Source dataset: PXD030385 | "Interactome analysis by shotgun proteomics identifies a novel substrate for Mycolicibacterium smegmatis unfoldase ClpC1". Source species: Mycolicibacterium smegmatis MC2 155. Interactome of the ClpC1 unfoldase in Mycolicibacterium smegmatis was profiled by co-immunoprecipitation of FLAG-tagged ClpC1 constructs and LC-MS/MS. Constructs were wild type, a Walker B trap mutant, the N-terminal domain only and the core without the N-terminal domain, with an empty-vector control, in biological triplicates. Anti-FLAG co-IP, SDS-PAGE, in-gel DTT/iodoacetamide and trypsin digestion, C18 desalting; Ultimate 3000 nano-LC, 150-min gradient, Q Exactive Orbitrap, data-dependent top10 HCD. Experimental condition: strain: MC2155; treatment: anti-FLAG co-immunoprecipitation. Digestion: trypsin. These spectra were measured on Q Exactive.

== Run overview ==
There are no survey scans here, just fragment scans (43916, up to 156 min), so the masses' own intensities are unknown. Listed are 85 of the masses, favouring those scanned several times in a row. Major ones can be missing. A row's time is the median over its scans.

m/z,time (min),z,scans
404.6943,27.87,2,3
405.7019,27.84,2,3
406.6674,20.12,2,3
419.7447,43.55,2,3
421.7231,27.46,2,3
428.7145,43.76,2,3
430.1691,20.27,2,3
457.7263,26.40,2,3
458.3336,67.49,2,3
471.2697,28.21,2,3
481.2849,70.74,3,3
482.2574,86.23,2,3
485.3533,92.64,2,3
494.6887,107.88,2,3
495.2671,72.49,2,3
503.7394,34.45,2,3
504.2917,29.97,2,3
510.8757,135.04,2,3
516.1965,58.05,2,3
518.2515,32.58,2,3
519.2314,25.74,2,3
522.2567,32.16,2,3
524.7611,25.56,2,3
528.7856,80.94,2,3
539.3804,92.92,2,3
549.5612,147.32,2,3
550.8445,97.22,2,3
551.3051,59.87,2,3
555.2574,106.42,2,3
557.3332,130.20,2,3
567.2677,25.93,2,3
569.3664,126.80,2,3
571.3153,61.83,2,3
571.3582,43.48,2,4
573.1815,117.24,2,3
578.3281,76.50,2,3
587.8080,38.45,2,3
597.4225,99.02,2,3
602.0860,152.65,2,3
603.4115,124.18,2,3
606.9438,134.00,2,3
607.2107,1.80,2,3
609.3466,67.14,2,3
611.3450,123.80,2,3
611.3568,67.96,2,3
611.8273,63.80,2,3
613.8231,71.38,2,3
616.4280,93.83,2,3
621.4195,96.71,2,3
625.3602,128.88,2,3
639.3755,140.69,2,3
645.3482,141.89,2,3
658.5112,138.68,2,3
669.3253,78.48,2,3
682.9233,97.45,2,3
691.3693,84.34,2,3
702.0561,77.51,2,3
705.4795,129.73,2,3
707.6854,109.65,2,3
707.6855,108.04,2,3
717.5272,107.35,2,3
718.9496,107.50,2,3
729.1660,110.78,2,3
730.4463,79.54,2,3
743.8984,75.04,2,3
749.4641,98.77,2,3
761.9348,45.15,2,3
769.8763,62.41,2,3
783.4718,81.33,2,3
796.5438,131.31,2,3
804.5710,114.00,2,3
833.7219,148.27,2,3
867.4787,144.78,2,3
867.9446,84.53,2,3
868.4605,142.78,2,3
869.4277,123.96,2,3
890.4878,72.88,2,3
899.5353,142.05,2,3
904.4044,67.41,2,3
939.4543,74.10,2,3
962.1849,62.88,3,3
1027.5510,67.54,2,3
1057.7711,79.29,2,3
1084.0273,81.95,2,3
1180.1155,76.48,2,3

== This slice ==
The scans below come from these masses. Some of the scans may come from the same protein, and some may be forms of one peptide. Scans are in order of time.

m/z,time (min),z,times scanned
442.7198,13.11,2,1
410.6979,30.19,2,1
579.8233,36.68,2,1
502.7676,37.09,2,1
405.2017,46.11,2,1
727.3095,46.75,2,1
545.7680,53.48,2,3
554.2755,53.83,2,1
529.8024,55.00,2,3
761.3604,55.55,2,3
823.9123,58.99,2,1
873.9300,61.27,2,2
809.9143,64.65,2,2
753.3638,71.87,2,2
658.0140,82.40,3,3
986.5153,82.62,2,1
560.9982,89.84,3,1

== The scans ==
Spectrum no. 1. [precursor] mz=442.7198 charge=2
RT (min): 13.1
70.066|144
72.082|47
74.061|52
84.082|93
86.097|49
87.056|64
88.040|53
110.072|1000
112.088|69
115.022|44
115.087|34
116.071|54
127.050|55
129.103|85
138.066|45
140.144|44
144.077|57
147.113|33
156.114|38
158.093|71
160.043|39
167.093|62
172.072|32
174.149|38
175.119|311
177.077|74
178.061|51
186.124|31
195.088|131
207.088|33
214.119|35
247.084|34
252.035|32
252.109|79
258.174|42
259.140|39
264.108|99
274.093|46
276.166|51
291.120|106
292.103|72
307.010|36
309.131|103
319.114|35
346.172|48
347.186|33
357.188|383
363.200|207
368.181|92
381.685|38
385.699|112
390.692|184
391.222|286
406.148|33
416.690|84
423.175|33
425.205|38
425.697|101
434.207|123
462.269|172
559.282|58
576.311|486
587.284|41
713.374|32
Rank 1: NGHNVSTR (99%)
Assigned peaks:
ion	m/z
y1	175.119
y2	276.166
y3	363.200
y4	462.269
y5	576.311
y6	713.374
y6^2	357.188
y7^2	385.699
b2	172.072
b3	309.131
b4	423.175
y1-NH3	158.093
y2-NH3	259.140
y3-NH3	346.172
y5-NH3	559.282
b3-H2O	291.120
b3-NH3	292.103
b4-NH3	406.148
a1	87.056
a2	144.077
parent-NH3^2	434.207
int GH-CO	167.093
int NV-CO	186.124
int GH	195.088
int NV	214.119
int HN	252.109
imm(V)	72.082
imm(T)	74.061
imm(H)	110.072
imm(R-NH3)	112.088

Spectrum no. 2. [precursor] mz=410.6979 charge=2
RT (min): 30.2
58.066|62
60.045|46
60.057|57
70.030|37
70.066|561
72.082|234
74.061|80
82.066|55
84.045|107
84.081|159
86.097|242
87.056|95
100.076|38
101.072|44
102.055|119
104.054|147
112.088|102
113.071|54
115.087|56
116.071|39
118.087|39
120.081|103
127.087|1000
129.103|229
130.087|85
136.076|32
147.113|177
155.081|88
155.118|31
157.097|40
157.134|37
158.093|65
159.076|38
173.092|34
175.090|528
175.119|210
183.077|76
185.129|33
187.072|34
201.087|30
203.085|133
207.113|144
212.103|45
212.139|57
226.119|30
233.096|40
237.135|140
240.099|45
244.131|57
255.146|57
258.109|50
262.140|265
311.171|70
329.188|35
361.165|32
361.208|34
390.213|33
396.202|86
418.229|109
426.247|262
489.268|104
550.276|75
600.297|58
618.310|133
Rank 1: AMEAGVDK (99%)
Assigned peaks:
ion	m/z
y1	147.113
y2	262.140
y3	361.208
y4	418.229
y5	489.268
y6	618.310
b2	203.085
y1-H2O	129.103
y1-NH3	130.087
y2-H2O	244.131
y6-H2O	600.297
a2	175.090
int EAG-H2O	240.099
int EAG	258.109
imm(V)	72.082
imm(E-H2O)	84.045
imm(K-NH3)	84.081
imm(E)	102.055
imm(M)	104.054

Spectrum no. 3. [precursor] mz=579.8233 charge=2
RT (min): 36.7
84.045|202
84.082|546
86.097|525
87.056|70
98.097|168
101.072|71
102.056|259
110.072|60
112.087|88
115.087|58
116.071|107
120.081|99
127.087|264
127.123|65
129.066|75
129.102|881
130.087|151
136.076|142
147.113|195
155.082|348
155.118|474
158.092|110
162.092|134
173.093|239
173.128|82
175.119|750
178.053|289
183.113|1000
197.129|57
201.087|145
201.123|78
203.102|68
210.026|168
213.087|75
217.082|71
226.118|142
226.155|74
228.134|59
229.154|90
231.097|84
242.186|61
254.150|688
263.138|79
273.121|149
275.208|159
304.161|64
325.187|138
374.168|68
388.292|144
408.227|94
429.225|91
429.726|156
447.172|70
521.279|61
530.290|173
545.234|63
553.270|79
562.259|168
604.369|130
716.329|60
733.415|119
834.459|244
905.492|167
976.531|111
Rank 1: [Delta:H(2)C(2)]-VGAATETDLKK (70%)
Assigned peaks:
ion	m/z
y1	147.113
y2	275.208
y3	388.292
y5	604.369
y6	733.415
y7	834.459
y8	905.492
y9	976.531
b2	183.113
b3	254.150
b4	325.187
y1-H2O	129.102
y1-NH3	130.087
b5-H2O	408.227
a1	98.097
a2	155.118
a3	226.155
int TETD	447.172
imm(E-H2O)	84.045
imm(K-NH3)	84.082
imm(L/I)	86.097
imm(E)	102.056

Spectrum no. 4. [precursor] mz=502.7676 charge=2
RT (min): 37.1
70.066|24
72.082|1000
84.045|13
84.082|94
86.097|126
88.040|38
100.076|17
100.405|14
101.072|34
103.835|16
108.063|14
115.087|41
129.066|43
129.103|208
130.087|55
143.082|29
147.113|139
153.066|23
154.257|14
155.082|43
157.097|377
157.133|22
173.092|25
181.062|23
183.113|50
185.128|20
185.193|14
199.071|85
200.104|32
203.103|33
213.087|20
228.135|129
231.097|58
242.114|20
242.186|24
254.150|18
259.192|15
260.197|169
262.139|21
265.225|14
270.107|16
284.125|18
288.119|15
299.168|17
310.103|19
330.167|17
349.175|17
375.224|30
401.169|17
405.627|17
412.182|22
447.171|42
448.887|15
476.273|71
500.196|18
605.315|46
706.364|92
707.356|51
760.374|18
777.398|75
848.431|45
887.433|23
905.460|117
Rank 1: VGAATETDLK (99%)
Assigned peaks:
ion	m/z
y1	147.113
y2	260.197
y3	375.224
y4	476.273
y5	605.315
y6	706.364
y7	777.398
y8	848.431
y9	905.460
b2	157.097
b3	228.135
b4	299.168
y1-NH3	130.087
y2-H2O	242.186
y7-NH3	760.374
a2	129.103
int GA-CO	101.072
int AA-CO	115.087
int GA	129.066
int AA	143.082
int AT-H2O	155.082
int AT	173.092
int GAA	200.104
int TE-CO	203.103
int TE-H2O	213.087
int TE	231.097
int TDL	330.167
int TETD	447.171
imm(V)	72.082
imm(E-H2O)	84.045
imm(K-NH3)	84.082
imm(L/I)	86.097
imm(D)	88.040

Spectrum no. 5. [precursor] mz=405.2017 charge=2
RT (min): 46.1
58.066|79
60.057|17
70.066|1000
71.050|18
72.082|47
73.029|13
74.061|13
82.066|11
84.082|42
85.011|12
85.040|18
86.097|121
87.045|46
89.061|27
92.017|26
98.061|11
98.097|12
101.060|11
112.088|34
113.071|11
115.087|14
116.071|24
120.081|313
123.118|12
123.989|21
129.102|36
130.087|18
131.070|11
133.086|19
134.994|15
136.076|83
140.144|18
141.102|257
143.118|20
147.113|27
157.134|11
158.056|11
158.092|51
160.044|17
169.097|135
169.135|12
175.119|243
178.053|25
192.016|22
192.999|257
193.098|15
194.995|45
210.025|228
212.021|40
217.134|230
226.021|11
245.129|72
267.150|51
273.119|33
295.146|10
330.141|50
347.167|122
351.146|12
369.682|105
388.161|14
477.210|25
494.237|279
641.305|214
Rank 1: APFFGDR (99%)
Assigned peaks:
ion	m/z
y1	175.119
y3	347.167
y4	494.237
y5	641.305
y6^2	369.682
b2	169.097
y1-NH3	158.092
y2-NH3	273.119
y3-NH3	330.141
y4-NH3	477.210
a2	141.102
int PF-CO	217.134
int PF	245.129
int FF-CO	267.150
int FF	295.146
imm(P)	70.066
imm(R-NH3)	112.088
imm(F)	120.081

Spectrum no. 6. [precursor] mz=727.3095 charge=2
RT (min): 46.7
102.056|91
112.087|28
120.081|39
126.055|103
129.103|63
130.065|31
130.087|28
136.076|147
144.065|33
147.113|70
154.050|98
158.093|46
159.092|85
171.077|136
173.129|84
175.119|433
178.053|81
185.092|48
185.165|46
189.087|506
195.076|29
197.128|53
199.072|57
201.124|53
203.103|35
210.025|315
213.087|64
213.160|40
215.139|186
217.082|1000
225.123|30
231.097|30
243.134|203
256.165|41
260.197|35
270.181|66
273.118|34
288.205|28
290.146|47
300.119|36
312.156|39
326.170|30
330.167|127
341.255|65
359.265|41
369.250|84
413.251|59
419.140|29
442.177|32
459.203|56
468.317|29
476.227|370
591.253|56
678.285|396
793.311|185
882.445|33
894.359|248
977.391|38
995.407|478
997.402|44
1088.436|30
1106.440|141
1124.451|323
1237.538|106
Rank 1: SEIETTDSDWDR (99%)
Assigned peaks:
ion	m/z
y1	175.119
y2	290.146
y3	476.227
y4	591.253
y5	678.285
y6	793.311
y7	894.359
y8	995.407
y9	1124.451
y10	1237.538
b2	217.082
b3	330.167
y1-NH3	158.093
y2-NH3	273.118
y8-H2O	977.391
y9-H2O	1106.440
b2-H2O	199.072
b3-H2O	312.156
a2	189.087
int TT-H2O	185.092
int TT	203.103
int ET-H2O	213.087
int EI-CO	215.139
int EI-H2O	225.123
int ET	231.097
int EI	243.134
int TDSD	419.140
imm(E)	102.056
imm(R-NH3)	112.087
imm(W)	159.092

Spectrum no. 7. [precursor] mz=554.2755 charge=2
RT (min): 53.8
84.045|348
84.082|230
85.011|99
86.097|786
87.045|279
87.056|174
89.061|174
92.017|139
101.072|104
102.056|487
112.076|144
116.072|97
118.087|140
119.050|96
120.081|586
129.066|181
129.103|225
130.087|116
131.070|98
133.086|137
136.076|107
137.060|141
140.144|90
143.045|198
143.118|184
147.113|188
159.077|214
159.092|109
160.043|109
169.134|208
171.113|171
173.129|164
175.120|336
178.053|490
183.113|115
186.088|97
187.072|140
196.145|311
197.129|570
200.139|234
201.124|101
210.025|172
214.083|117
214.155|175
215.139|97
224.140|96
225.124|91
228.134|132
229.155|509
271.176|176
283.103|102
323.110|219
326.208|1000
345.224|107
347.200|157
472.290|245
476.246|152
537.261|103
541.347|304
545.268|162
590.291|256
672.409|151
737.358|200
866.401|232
Rank 1: QIEFNETAR (99%)
Assigned peaks:
ion	m/z
y1	175.120
y3	347.200
y4	476.246
y5	590.291
y6	737.358
y7	866.401
b2-H2O	224.140
b2-NH3	225.124
a1	101.072
a2	214.155
parent-H2O^2	545.268
imm(E-H2O)	84.045
imm(L/I)	86.097
imm(N)	87.056
imm(E)	102.056
imm(F)	120.081

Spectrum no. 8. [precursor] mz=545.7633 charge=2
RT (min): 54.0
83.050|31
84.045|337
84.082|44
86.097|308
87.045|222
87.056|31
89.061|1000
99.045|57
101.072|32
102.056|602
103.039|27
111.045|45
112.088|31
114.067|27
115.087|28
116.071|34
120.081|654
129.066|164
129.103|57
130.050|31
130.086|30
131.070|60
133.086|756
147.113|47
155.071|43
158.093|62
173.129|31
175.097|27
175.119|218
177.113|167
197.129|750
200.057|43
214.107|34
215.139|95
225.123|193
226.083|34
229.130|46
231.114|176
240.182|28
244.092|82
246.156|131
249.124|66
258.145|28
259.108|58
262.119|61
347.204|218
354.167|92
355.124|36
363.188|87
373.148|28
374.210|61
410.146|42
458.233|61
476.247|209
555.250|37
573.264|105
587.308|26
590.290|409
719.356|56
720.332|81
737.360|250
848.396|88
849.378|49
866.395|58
Relative to scan 7, the neutral mass is about 17.02 Da lighter. Recurring here: that scan's y1, y3, y4, y5, y6 and y7.
Rank 1: [Gln->pyro-Glu]-QIEFNETAR (99%)
Assigned peaks:
ion	m/z
y1	175.119
y2	246.156
y3	347.204
y4	476.247
y5	590.290
y6	737.360
y7	866.395
b2	225.123
b3	354.167
y1-NH3	158.093
y2-NH3	229.130
y4-H2O	458.233
y5-NH3	573.264
y6-NH3	720.332
y7-H2O	848.396
y7-NH3	849.378
a1	84.045
a2	197.129
int NE-H2O	226.083
int NE	244.092
int FN	262.119
imm(L/I)	86.097
imm(N)	87.056
imm(Q)	101.072
imm(E)	102.056
imm(R-NH3)	112.088
imm(F)	120.081

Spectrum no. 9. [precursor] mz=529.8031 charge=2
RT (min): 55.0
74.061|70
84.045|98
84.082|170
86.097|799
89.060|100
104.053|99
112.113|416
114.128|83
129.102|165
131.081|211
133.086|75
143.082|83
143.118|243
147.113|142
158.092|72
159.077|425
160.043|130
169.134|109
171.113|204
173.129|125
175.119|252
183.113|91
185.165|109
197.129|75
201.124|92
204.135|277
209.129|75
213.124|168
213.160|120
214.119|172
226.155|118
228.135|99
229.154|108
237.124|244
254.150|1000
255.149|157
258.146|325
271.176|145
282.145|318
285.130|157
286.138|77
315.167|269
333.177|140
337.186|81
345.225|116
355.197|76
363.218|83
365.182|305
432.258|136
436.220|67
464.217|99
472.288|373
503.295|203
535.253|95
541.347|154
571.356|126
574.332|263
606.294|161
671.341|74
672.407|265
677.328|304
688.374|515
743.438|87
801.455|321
Rank 1: SAVLNAASVAR (99%)
Assigned peaks:
ion	m/z
y1	175.119
y3	345.225
y4	432.258
y5	503.295
y6	574.332
y7	688.374
y8	801.455
b2	159.077
b3	258.146
y1-NH3	158.092
a2	131.081
imm(L/I)	86.097

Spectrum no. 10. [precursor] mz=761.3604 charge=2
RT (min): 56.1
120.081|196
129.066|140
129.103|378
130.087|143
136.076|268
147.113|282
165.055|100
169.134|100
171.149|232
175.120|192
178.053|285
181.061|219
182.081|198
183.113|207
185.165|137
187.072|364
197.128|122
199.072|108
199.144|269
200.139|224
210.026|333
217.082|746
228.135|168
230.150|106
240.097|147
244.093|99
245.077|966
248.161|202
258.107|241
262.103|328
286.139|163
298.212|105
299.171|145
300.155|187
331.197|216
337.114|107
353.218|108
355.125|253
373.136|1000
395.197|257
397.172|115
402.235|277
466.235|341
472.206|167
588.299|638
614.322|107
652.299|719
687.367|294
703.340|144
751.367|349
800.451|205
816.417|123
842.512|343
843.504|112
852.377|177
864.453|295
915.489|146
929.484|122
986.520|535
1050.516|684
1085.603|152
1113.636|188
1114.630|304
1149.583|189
Rank 1: DEQVGELVGEAM[Oxidation]TK (99%)
Assigned peaks:
ion	m/z
y1	147.113
y2	248.161
y3	395.197
y4	466.235
y6	652.299
y7	751.367
y8	864.453
y10	1050.516
y11	1149.583
b2	245.077
b3	373.136
b4	472.206
y1-H2O	129.103
y1-NH3	130.087
y2-H2O	230.150
y3-CH4SO	331.197
y4-CH4SO	402.235
y6-CH4SO	588.299
y7-CH4SO	687.367
y8-CH4SO	800.451
y10-CH4SO	986.520
b3-H2O	355.125
a2	217.082
int GEA-H2O	240.097
int GEA	258.107
int VGE	286.139
int GEL	300.155

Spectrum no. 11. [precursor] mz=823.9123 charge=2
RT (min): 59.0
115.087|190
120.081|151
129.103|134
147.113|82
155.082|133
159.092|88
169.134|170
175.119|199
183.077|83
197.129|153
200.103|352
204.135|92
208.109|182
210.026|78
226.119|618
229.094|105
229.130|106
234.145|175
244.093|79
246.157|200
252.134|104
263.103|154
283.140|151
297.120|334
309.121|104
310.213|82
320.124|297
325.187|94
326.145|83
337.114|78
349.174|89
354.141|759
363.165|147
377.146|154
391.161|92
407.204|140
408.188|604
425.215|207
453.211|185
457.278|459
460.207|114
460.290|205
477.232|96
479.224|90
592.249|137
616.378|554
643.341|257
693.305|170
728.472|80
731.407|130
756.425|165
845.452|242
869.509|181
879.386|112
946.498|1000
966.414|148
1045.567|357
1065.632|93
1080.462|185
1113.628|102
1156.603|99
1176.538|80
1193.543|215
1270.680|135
Rank 1: [Formyl]-SFGGPQVTNDGVTIAR (85%)
Assigned peaks:
ion	m/z
y1	175.119
y2	246.157
y4	460.290
y6	616.378
y7	731.407
y8	845.452
y9	946.498
y10	1045.567
y12	1270.680
b2	263.103
b3	320.124
b4	377.146
y2-NH3	229.130
y11-NH3	1156.603
int GPQ	283.140
int PQV	325.187
imm(F)	120.081

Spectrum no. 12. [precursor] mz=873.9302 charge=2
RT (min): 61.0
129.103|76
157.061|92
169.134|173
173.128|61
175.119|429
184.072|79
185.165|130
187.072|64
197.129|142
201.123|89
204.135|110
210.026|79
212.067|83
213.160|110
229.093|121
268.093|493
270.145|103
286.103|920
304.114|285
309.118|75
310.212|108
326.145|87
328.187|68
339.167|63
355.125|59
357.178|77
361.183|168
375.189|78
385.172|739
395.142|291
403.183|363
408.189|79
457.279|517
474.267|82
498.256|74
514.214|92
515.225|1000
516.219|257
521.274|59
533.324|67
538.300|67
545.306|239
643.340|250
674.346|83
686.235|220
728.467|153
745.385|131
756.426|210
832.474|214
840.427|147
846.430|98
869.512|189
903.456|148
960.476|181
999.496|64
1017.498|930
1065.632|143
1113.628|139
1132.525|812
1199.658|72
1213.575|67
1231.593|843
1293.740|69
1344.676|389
Rank 1: DSTVIVDGGGTAEAIADR (99%)
Assigned peaks:
ion	m/z
y1	175.119
y3	361.183
y4	474.267
y5	545.306
y6	674.346
y7	745.385
y8	846.430
y9	903.456
y10	960.476
y11	1017.498
y12	1132.525
y13	1231.593
y14	1344.676
b3	304.114
b4	403.183
y11-H2O	999.496
y13-H2O	1213.575
b3-H2O	286.103
b4-H2O	385.172
b5-H2O	498.256
a4	375.189
int TV-CO	173.128
int VI-CO	185.165
int AD	187.072
int TV	201.123
int VI	213.160
int IVD	328.187

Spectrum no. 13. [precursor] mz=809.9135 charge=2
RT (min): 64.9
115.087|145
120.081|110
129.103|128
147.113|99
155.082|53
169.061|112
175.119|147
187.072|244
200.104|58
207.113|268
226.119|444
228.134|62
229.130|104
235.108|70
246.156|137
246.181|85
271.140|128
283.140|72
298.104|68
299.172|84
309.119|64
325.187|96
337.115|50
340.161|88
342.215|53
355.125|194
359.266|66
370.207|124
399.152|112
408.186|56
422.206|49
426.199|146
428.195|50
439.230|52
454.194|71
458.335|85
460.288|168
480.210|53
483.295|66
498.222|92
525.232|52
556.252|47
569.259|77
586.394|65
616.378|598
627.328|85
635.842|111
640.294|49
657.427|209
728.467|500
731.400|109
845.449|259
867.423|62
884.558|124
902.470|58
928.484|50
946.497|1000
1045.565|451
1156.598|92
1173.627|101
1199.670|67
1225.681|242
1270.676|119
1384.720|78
Relative to scan 11, this peptide measures about 28.00 Da lighter. Shared peaks include that scan's y2, y4, y6, y7, y8, y9, y10 and y12. Shifted by that mass: scan 11's b2 to 235.108.
Rank 1: SFGGPQVTNDGVTIAR (99%)
Assigned peaks:
ion	m/z
y1	175.119
y2	246.156
y4	460.288
y6	616.378
y7	731.400
y8	845.449
y9	946.497
y10	1045.565
y11	1173.627
y12	1270.676
y12^2	635.842
y14	1384.720
b2	235.108
y2-NH3	229.130
y3-NH3	342.215
y9-H2O	928.484
y11-NH3	1156.598
y12-NH3^2	627.328
b5-H2O	428.195
b6-H2O	556.252
a2	207.113
int GP	155.082
int PQ	226.119
int QV	228.134
int GPQ	283.140
int PQV	325.187
int GGPQ	340.161
imm(F)	120.081

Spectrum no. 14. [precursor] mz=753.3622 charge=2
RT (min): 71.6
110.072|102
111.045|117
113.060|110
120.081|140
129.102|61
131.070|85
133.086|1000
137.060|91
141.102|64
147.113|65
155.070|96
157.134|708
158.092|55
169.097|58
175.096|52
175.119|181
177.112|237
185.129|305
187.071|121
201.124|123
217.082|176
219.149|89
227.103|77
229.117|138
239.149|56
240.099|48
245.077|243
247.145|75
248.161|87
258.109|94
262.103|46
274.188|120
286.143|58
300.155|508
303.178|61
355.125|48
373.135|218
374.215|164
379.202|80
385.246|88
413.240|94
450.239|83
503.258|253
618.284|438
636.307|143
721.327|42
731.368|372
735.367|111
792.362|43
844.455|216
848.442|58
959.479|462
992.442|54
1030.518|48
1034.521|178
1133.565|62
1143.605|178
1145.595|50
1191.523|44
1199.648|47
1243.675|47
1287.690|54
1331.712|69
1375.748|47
Compared with scan 10, this peptide measures about 16.00 Da lighter. The peaks in common include scan 10's b2, b3, y1 and y2. Shifted by that mass: that scan's y3 to 379.202, y4 to 450.239, y6 to 636.307, y7 to 735.367, y10 to 1034.521.
Rank 1: DEQVGELVGEAMTK (99%)
Assigned peaks:
ion	m/z
y1	147.113
y2	248.161
y3	379.202
y4	450.239
y6	636.307
y7	735.367
y10	1034.521
b2	245.077
b3	373.135
y1-H2O	129.102
y6-H2O	618.284
y9-H2O	959.479
b3-H2O	355.125
a2	217.082
int GEA-H2O	240.099
int GEA	258.109
int VGE	286.143
int GEL	300.155

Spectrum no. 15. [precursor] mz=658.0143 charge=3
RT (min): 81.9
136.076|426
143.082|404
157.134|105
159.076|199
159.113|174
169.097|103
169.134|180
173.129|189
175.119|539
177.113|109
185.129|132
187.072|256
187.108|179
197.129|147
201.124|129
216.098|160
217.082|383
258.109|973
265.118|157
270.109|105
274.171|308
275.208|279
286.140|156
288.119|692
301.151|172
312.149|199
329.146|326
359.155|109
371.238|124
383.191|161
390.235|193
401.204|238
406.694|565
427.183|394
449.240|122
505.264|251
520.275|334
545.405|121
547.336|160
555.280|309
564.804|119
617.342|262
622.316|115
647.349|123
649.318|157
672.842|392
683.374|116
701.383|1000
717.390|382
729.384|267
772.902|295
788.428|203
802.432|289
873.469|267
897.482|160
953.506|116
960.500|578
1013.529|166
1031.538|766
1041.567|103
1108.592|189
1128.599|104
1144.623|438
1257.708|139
Rank 1: AADAVSEALLASATPVDDKK (99%)
Assigned peaks:
ion	m/z
y2	275.208
y3	390.235
y4	505.264
y6	701.383
y7	802.432
y8	873.469
y9	960.500
y10	1031.538
y11	1144.623
y12	1257.708
b2	143.082
b3	258.109
b4	329.146
y3-NH3^2	187.108
y6-H2O	683.374
y10-H2O	1013.529
a4	301.151
int AL-CO	157.134
int AS	159.076
int PV-CO	169.134
int AL	185.129
int AD	187.072
int PV	197.129
int SE	217.082
int SEA-H2O	270.109
int DAV	286.140
int SEA	288.119
int DDK	359.155
int SEAL	401.204
int PVDD	427.183
int PVDDK	555.280

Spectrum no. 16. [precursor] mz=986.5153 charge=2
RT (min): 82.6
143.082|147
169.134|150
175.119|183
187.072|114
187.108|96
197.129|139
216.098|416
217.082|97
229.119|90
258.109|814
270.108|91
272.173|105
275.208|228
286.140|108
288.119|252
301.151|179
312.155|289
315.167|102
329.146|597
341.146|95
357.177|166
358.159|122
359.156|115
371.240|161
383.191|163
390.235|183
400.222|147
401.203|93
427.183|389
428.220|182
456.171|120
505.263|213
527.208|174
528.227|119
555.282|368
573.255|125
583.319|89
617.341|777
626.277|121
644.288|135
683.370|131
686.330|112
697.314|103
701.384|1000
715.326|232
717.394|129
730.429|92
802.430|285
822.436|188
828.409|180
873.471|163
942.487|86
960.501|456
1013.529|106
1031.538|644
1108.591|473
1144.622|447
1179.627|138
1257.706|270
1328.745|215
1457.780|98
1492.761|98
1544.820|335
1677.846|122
The same neutral mass as scan 15, in a different charge state. The peaks in common include that scan's y4, y6, y7, y8, y9, y10, y11 and y12.
Rank 1: AADAVSEALLASATPVDDKK (99%)
Assigned peaks:
ion	m/z
y2	275.208
y3	390.235
y4	505.263
y6	701.384
y7	802.430
y8	873.471
y9	960.501
y10	1031.538
y11	1144.622
y12	1257.706
y13	1328.745
y14	1457.780
y15	1544.820
b2	143.082
b3	258.109
b4	329.146
b7	644.288
b8	715.326
b9	828.409
y6-H2O	683.370
y9-H2O	942.487
y10-H2O	1013.529
b7-H2O	626.277
b8-H2O	697.314
a4	301.151
int PV-CO	169.134
int AD	187.072
int VS	187.108
int PV	197.129
int SE	217.082
int SEA-H2O	270.108
int DAV	286.140
int SEA	288.119
int PVD	312.155
int ADAV	357.177
int DDK	359.156
int SEAL	401.203
int PVDD	427.183
int PVDDK	555.282

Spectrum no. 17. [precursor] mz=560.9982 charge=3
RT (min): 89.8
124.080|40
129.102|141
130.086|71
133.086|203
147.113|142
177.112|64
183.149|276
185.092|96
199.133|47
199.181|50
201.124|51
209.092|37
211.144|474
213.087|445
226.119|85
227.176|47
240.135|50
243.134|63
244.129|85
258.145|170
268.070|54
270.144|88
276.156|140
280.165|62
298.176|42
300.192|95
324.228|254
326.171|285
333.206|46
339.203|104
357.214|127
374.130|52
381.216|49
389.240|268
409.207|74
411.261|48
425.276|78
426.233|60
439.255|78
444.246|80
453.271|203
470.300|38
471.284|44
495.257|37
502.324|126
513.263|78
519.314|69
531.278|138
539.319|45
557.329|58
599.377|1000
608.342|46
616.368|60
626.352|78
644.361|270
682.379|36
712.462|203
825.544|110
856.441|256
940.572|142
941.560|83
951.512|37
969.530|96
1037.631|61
Rank 1: DKISSLPDLLPLLEK (99%)
Assigned peaks:
ion	m/z
y1	147.113
y2	276.156
y3	389.240
y4	502.324
y5	599.377
y5^2	300.192
y6	712.462
y7	825.544
y8	940.572
y9	1037.631
y9^2	519.314
b2	244.129
b3	357.214
b4	444.246
b5	531.278
b6	644.361
b8	856.441
b9	969.530
y1-H2O	129.102
y1-NH3	130.086
y2-H2O	258.145
b2-H2O	226.119
b3-H2O	339.203
b4-H2O	426.233
b5-H2O	513.263
b6-H2O	626.352
b9-H2O	951.512
a6	616.368
int LP-CO	183.149
int PD-CO	185.092
int LL-CO	199.181
int IS	201.124
int LP	211.144
int PD	213.087
int LL	227.176
int LE	243.134
int SLP-H2O	280.165
int SLP	298.176
int LLP	324.228
int LPD	326.171
int LPDL	439.255
int PLLE	453.271

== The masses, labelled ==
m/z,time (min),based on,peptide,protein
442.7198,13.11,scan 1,NGHNVSTR,lsr2
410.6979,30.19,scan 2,AMEAGVDK,groEL1
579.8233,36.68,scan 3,[Delta:H(2)C(2)]-VGAATETDLKK (uncertain),"groEL1, if the peptide is right"
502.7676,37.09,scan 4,VGAATETDLK,groEL1
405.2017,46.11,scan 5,APFFGDR,groEL1
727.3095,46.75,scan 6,SEIETTDSDWDR,groEL1
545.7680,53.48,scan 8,[Gln->pyro-Glu]-QIEFNETAR,groEL1
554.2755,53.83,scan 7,QIEFNETAR,groEL1
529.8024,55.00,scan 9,SAVLNAASVAR,groEL1
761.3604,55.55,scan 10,DEQVGELVGEAM[Oxidation]TK,groEL1
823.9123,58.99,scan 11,[Formyl]-SFGGPQVTNDGVTIAR,groEL1
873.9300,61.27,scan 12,DSTVIVDGGGTAEAIADR,groEL1
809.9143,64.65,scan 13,SFGGPQVTNDGVTIAR,groEL1
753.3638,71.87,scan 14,DEQVGELVGEAMTK,groEL1
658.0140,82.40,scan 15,AADAVSEALLASATPVDDKK,groEL1
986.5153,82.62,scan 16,AADAVSEALLASATPVDDKK,groEL1
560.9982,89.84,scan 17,DKISSLPDLLPLLEK,groEL1

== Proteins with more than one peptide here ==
- Scans 2, 4, 5, 6, 7, 8, 9, 10, 11, 12, 13, 14, 15, 16 and 17: 11 peptides of Chaperonin GroEL 1 (groEL1, A0QSS4). These scans cover residues 4-12, 14-21, 42-57, 122-141, 153-166, 223-237, 276-282, 326-343, 349-360, 379-388 and 501-511 of its 540 residues. Scan 3 may belong here too.